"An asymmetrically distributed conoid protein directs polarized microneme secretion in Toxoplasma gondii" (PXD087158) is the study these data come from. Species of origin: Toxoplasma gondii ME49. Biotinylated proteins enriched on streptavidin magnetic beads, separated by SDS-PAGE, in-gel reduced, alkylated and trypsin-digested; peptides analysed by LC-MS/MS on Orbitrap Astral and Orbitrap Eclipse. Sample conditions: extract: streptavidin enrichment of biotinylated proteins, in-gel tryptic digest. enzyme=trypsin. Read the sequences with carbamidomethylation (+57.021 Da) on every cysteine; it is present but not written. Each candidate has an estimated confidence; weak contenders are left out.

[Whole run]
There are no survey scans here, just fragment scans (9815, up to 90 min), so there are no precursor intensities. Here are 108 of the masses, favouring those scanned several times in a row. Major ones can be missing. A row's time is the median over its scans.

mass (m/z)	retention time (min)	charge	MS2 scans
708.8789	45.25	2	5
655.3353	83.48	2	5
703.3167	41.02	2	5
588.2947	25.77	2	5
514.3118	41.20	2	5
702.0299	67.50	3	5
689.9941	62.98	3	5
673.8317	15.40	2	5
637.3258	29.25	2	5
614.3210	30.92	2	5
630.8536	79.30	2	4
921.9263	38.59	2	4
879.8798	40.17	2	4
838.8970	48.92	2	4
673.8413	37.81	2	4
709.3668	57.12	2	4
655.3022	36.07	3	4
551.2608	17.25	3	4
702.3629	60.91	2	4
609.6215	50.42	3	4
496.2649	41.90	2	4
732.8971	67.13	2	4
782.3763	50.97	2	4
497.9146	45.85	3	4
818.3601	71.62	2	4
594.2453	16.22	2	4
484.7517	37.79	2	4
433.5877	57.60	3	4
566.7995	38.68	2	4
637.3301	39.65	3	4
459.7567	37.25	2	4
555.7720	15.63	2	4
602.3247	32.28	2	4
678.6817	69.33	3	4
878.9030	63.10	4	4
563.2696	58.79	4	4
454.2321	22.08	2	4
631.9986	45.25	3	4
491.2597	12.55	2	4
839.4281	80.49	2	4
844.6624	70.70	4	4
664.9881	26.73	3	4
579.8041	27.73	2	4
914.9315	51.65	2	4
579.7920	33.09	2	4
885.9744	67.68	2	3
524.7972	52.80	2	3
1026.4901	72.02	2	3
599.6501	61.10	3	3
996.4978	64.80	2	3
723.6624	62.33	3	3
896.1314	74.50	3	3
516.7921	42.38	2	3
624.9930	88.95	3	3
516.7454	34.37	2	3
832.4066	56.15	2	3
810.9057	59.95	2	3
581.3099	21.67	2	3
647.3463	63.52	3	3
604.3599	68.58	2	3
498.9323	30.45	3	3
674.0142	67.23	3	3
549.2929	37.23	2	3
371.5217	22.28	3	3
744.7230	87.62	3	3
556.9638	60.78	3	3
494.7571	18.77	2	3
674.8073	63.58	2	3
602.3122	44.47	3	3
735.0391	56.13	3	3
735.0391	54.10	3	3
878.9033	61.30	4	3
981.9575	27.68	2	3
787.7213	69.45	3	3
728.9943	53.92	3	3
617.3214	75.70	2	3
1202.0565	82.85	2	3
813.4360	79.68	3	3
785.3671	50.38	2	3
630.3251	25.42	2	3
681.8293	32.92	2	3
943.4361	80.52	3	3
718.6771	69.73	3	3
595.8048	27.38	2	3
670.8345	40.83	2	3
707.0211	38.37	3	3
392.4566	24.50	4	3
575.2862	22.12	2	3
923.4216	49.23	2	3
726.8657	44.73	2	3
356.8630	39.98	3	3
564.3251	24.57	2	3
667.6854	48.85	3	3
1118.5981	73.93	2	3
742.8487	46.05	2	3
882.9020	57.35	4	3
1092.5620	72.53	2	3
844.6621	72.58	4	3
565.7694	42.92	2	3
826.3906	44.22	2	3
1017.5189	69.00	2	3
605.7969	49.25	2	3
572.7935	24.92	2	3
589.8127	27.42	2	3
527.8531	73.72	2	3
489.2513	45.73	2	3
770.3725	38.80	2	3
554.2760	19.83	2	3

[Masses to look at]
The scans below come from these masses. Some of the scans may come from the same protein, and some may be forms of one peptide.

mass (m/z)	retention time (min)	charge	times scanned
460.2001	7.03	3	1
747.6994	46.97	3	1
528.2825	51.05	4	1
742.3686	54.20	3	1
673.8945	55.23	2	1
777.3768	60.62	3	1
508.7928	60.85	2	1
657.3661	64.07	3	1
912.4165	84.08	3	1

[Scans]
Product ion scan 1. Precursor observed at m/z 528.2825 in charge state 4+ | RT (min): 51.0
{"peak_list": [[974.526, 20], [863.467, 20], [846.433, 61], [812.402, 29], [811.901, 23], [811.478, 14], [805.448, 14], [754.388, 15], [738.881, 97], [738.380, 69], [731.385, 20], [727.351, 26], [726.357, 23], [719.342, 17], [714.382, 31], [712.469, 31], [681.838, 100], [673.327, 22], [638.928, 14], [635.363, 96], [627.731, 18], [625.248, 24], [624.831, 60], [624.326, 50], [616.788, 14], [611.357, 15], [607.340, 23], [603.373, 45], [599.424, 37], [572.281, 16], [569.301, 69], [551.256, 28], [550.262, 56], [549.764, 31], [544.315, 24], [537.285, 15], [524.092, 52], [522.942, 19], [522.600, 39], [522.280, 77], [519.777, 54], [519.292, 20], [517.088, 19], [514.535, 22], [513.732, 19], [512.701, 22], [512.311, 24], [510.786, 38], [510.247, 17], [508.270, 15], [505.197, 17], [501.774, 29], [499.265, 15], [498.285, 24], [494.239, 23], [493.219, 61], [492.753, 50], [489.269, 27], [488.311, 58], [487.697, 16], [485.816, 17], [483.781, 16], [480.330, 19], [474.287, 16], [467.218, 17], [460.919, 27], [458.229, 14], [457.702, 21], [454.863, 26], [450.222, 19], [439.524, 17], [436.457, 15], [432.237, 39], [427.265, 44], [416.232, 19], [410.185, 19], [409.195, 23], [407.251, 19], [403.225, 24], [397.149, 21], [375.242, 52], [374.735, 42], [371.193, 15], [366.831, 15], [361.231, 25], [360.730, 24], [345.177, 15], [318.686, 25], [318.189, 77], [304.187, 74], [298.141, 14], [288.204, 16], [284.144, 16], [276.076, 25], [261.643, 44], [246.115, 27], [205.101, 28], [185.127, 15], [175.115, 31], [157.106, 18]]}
Peak labels: 288.20: y2 +LR | 846.43: y7 | 974.53: y8 +K | 544.32: y9++ +L | 624.33: y10++ +C | 681.84: y11++ +D | 738.38: y12++ +L | 409.20: b3 +HRD | 205.10: b3++ | 522.28: b4 +I | 261.64: b4++ | 635.36: b5 +L | 318.19: b5++ | 863.47: b7 +LD | 432.24: b7++ | 754.39: b12++ | 811.90: b13++ +D | 714.38: y6-NH3 | 673.33: y11-NH3++ | 624.83: y10++ 13C | 738.88: y12++ 13C | 812.40: b13++ 13C
Plausible peptides:
1. HRDILLDCLKDQDLSLR	99%

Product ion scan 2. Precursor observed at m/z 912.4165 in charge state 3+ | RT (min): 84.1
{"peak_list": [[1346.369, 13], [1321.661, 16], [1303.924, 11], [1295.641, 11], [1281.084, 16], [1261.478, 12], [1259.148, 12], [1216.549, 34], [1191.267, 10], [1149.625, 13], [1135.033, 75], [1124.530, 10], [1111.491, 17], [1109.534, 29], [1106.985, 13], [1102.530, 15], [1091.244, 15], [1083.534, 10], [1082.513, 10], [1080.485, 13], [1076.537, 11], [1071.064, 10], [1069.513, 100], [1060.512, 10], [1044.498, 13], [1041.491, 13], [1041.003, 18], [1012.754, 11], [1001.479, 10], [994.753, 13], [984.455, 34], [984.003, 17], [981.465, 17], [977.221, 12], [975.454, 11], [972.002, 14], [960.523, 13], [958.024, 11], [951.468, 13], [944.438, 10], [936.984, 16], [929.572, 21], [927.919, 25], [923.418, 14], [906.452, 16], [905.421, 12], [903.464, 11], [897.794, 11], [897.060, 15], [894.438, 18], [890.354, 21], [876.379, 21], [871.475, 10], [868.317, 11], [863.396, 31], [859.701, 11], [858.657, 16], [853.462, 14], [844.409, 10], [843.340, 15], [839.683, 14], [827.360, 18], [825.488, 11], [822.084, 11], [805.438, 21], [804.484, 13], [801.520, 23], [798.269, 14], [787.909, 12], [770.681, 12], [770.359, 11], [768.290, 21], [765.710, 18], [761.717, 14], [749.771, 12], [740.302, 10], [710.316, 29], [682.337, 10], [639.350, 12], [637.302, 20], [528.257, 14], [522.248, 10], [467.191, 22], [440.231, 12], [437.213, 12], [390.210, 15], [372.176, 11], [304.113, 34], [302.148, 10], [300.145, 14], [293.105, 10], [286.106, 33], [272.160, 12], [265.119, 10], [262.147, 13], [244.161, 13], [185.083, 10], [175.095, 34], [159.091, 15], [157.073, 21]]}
Peak labels: 437.21: y3 +FDR | 981.47: y8 | 1295.64: y10 +WK | 770.36: y12++ +DE | 863.40: y13++ +W | 927.92: y14++ +E | 984.46: y15++ +L | 1041.00: y16++ +L | 1069.51: y17++ +G | 1135.03: y18++ +M | 1216.55: y19++ +Y | 304.11: b3 +SSE | 975.45: y15-H2O++ | 1060.51: y17-H2O++ | 286.11: b3-H2O | 159.09: imm(W)
Plausible peptides:
1. SSEYMGLLEWDEWKENTSIFDR	99%

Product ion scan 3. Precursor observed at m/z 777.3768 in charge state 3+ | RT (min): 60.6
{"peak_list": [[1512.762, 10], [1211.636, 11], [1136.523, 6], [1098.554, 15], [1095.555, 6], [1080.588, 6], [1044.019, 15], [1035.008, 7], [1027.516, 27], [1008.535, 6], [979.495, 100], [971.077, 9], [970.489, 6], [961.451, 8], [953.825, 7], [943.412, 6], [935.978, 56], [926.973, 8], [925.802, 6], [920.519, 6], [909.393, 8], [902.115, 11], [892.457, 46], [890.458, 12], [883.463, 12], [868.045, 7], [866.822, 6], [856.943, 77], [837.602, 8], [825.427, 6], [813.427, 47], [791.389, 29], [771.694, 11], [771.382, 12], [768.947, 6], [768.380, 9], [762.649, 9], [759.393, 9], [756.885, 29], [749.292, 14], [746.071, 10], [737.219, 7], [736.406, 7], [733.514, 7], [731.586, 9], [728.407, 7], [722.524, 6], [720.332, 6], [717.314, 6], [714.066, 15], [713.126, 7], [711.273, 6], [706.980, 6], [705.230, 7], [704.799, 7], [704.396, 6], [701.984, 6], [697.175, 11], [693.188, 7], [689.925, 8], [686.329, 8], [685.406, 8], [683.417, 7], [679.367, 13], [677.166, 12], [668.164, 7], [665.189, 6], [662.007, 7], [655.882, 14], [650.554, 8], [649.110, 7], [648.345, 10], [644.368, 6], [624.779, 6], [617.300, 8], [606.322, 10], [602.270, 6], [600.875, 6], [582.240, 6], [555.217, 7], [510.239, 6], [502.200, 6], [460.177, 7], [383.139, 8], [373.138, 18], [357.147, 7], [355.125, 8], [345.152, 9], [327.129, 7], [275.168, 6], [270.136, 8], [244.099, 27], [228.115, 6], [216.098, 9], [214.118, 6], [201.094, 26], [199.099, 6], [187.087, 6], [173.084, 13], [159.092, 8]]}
Peak labels: 275.17: y3 +GAK | 791.39: y8 | 890.46: y9 +V | 1027.52: y10 +H | 1098.55: y11 +A | 1211.64: y12 +L | 606.32: y12++ | 1512.76: y15 +SDV | 756.89: y15++ | 813.43: y16++ +L | 856.94: y17++ +S | 892.46: y18++ +A | 935.98: y19++ +S | 979.50: y20++ +S | 1044.02: y21++ +E | 373.14: b4 | 883.46: y18-H2O++ | 926.97: y19-H2O++ | 970.49: y20-H2O++ | 1035.01: y21-H2O++ | 355.13: b4-H2O | 216.10: a3 | 771.69: parent-NH3+++
Plausible peptides:
1. GDAESSASLSDVLAHVATNTEGAK	99%

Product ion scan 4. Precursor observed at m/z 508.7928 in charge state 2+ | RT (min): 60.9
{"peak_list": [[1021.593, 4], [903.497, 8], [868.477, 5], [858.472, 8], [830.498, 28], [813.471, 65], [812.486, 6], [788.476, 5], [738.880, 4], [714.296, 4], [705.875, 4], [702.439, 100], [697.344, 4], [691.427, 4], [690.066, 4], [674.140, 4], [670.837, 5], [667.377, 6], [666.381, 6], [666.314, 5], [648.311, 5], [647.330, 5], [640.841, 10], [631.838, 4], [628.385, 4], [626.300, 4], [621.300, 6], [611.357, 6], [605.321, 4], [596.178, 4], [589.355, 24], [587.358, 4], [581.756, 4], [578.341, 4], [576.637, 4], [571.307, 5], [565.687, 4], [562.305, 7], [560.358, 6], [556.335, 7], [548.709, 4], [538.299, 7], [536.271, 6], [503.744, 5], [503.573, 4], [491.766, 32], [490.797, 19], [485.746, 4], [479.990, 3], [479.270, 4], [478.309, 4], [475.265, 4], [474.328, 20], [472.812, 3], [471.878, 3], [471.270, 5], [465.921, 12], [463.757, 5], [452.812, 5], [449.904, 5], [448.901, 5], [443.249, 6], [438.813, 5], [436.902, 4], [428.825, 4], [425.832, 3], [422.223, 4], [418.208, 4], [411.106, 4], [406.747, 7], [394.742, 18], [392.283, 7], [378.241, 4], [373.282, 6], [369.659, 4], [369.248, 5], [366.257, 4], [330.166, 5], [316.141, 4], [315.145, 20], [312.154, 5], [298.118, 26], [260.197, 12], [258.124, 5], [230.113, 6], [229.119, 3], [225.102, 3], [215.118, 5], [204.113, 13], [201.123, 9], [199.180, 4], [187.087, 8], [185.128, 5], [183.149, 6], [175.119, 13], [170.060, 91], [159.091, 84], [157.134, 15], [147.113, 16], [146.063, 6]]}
Peak labels: 147.11: y1 +K | 260.20: y2 +L | 373.28: y3 +L | 474.33: y4 +T | 589.36: y5 +D | 702.44: y6 +I | 830.50: y7 +Q | 315.15: b2 +WQ | 812.49: y7-H2O | 813.47: y7-NH3 | 406.75: y7-H2O++ | 298.12: b2-NH3 | 201.12: ID-CO internal | 229.12: ID internal | 312.15: IDT-H2O internal | 330.17: IDT internal | 443.25: IDTL internal | 159.09: imm(W)
Plausible peptides:
1. WQIDTLLK	99%

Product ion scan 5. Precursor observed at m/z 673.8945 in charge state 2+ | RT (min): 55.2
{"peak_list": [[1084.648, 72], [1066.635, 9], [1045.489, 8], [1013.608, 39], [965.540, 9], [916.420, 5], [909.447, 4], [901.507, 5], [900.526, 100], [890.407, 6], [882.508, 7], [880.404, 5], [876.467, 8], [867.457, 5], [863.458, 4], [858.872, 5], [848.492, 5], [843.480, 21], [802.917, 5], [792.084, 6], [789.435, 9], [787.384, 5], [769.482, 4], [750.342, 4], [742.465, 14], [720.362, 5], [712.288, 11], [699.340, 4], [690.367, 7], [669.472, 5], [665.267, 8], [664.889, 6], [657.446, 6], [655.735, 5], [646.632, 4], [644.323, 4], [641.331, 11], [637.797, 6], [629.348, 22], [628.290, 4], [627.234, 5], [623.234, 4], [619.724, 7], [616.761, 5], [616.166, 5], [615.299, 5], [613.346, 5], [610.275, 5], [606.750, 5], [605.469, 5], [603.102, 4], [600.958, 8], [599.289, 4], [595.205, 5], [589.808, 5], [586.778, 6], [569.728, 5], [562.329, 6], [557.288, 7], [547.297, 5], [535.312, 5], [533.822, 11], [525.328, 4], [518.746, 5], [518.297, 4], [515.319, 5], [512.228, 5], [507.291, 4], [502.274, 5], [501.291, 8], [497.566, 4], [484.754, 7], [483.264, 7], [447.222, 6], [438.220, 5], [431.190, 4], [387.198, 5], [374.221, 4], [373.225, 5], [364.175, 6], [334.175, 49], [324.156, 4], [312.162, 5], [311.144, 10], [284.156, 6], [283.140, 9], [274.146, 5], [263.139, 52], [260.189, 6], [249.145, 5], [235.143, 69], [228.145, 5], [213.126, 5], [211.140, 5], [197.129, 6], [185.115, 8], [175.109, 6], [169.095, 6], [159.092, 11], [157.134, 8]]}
Peak labels: 900.53: y8 | 1013.61: y9 +L | 1084.65: y10 +A | 263.14: b2 +YV | 334.18: b3 +A | 882.51: y8-H2O | 1066.64: y10-H2O | 533.82: y10-H2O++ | 235.14: a2 | 664.89: parent-H2O++
Plausible peptides:
1. YVALGTLQQVVR	90%

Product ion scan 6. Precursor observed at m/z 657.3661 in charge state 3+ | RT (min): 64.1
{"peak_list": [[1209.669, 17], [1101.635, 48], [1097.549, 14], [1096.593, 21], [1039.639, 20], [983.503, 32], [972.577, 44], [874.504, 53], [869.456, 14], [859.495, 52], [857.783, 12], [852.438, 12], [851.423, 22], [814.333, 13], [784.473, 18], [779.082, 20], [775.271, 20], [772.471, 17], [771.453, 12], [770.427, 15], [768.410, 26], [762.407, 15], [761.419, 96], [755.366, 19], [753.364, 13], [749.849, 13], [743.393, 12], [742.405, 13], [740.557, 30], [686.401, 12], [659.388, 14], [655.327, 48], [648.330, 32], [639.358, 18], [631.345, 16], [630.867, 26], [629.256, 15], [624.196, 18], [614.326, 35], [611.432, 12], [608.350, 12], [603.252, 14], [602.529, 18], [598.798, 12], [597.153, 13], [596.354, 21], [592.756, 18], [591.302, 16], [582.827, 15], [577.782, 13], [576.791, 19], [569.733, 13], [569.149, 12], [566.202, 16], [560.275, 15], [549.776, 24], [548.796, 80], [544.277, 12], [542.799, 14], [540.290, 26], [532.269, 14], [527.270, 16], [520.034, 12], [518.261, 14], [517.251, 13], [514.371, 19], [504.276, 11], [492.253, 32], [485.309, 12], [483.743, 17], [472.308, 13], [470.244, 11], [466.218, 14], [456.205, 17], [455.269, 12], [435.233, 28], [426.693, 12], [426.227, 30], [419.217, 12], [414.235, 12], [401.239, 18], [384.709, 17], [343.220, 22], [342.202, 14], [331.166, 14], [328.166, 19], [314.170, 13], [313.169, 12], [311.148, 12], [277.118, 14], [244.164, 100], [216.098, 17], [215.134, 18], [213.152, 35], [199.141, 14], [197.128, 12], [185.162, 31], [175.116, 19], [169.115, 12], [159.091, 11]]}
Peak labels: 244.16: y2 +PK | 485.31: y5 +AAV | 761.42: y7 +FE | 874.50: y8 +L | 1101.64: y10 +NL | 527.27: b5 | 655.33: b6 +Q | 328.17: b6++ | 768.41: b7 +I | 384.71: b7++ | 869.46: b8 +T | 435.23: b8++ | 983.50: b9 +N | 492.25: b9++ | 1096.59: b10 +L | 548.80: b10++ | 1209.67: b11 +L | 743.39: b13++ +FE | 311.15: b3-NH3 | 852.44: b8-NH3 | 426.23: b8-H2O++ | 483.74: b9-NH3++ | 414.24: AQIT internal
Plausible peptides:
1. NRGQAQITNLLFEAAVPK	99%

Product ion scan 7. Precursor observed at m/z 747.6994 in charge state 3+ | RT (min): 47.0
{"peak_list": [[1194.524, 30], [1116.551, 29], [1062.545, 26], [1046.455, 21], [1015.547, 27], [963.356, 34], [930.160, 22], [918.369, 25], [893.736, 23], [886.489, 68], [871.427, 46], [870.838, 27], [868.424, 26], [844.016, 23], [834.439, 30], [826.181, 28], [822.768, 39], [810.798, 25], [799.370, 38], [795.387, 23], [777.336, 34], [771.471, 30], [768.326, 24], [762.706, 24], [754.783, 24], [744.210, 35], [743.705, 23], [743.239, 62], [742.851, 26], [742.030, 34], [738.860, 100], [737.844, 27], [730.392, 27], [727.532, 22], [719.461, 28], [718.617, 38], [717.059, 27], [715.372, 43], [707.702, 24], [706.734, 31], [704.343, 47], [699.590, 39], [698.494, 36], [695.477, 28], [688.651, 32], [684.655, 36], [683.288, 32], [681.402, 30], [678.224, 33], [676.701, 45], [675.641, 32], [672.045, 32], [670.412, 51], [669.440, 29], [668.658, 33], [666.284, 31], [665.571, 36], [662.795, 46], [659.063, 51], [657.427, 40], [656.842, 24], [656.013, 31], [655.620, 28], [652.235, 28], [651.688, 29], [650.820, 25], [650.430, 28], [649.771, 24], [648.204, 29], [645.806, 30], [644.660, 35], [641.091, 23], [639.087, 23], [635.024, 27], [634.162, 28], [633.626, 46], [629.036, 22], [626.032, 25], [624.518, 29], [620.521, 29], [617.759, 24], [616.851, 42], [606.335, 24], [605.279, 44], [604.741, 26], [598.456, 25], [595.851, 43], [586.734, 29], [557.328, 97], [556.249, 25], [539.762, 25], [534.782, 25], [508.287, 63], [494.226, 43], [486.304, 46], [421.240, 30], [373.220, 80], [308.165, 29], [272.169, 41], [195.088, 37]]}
Peak labels: 272.17: y2 +PR | 373.22: y3 +T | 486.30: y4 +I | 771.47: y7 +TLA | 886.49: y8 +D | 1015.55: y9 +E | 704.34: y13++ | 195.09: b2 +GH | 508.29: b5 +LLS | 777.34: b16-H2O++ | 742.03: parent-NH3+++
Plausible peptides:
1. GHLLSPN[Deamidated]GGGSM[Oxidation]TEDTLAITPR	90%

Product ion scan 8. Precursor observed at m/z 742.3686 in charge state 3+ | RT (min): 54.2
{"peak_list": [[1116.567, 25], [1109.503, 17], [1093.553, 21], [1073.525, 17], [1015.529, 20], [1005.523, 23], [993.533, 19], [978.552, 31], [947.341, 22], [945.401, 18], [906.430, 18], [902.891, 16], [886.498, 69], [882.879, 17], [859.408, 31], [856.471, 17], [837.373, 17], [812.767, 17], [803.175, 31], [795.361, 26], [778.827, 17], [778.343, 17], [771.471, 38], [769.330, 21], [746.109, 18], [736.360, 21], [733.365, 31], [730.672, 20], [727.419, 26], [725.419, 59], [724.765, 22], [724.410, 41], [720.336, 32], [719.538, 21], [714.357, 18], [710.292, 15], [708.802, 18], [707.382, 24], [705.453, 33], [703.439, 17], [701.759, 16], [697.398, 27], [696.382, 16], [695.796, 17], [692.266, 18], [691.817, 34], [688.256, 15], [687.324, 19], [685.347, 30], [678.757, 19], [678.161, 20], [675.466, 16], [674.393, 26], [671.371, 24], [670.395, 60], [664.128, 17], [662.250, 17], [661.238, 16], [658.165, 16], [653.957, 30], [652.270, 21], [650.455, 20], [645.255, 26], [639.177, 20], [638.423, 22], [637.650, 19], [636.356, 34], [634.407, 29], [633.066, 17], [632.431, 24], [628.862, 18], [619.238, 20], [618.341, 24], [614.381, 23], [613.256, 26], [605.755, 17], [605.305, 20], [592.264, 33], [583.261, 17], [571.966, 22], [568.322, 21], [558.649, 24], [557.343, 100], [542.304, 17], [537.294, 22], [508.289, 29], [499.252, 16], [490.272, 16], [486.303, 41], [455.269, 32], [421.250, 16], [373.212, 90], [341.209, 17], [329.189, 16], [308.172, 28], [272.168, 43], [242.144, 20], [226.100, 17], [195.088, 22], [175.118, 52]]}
Relative to scan 7, the neutral mass is about 15.99 Da lighter. Recurring here: scan 7's b2, b5, y2, y3, y4, y7, y8 and y9.
Peak labels: 175.12: y1 +R | 272.17: y2 +P | 373.21: y3 +T | 486.30: y4 +I | 557.34: y5 +A | 771.47: y7 +TL | 886.50: y8 +D | 1015.53: y9 +E | 859.41: y17++ | 195.09: b2 +GH | 308.17: b3 +L | 421.25: b4 +L | 508.29: b5 +S | 1109.50: b12 | 778.34: b16++ | 490.27: b5-H2O | 769.33: b16-H2O++ | 736.36: parent-H2O+++
Plausible peptides:
1. GHLLSPN[Deamidated]GGGSMTEDTLAITPR	85%

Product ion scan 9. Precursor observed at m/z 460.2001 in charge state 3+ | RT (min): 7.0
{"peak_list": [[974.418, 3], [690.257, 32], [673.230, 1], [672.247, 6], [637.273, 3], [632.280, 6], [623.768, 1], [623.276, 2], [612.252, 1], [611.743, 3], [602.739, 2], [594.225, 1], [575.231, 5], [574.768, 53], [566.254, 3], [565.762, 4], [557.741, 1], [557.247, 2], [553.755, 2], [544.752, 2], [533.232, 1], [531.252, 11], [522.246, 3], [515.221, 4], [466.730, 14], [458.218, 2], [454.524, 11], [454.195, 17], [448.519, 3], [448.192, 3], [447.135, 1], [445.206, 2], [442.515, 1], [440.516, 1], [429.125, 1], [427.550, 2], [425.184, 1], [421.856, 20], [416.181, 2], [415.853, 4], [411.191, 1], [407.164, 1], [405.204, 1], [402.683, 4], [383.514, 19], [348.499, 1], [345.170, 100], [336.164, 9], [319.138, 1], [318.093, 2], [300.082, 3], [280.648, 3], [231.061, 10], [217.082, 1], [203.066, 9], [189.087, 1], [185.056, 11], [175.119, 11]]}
Peak labels: 175.12: y1 +R | 280.65: y4++ +RND | 345.17: y5++ +E | 402.68: y6++ +D | 466.73: y7++ +K | 531.25: y8++ +E | 574.77: y9++ +S | 383.51: y9+++ | 632.28: y10++ +D | 421.86: y10+++ | 231.06: b2 +DD | 318.09: b3 +S | 447.14: b4 +E | 575.23: b5 +K | 690.26: b6 +D | 602.74: b10++ | 336.16: y5-H2O++ | 458.22: y7-NH3++ | 522.25: y8-H2O++ | 565.76: y9-H2O++ | 566.25: y9-NH3++ | 623.28: y10-H2O++ | 623.77: y10-NH3++ | 300.08: b3-H2O | 429.13: b4-H2O | 672.25: b6-H2O | 673.23: b6-NH3 | 594.23: b10-NH3++ | 203.07: a2 | 454.20: parent-H2O+++ | 454.52: parent-NH3+++ | 189.09: SE-CO internal | 217.08: SE internal | 515.22: DERN internal
Plausible peptides:
1. DDSEKDERNDR	99%

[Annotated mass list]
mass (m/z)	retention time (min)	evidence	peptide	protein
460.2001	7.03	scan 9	DDSEKDERNDR	AP-1 complex subunit gamma (A0A125YFF4)
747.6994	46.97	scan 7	GHLLSPN[Deamidated]GGGSM[Oxidation]TEDTLAITPR	AP-1 complex subunit gamma (A0A125YFF4)
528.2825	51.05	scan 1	HRDILLDCLKDQDLSLR	AP-1 complex subunit gamma (A0A125YFF4)
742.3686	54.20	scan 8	GHLLSPN[Deamidated]GGGSMTEDTLAITPR	AP-1 complex subunit gamma (A0A125YFF4)
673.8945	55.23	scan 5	YVALGTLQQVVR	AP-1 complex subunit gamma (A0A125YFF4)
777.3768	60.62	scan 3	GDAESSASLSDVLAHVATNTEGAK	AP-1 complex subunit gamma (A0A125YFF4)
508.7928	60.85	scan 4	WQIDTLLK	AP-1 complex subunit gamma (A0A125YFF4)
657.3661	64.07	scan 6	NRGQAQITNLLFEAAVPK	AP-1 complex subunit gamma (A0A125YFF4)
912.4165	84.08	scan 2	SSEYMGLLEWDEWKENTSIFDR	AP-1 complex subunit gamma (A0A125YFF4)

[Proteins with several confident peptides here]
- Scans 1, 2, 3, 4, 5, 6, 7, 8 and 9: 8 peptides of AP-1 complex subunit gamma (TGME49_313670, A0A125YFF4). These scans cover residues 259-282, 326-337, 346-362, 418-425, 495-516, 581-602, 672-682 and 921-938 of its 1010 residues.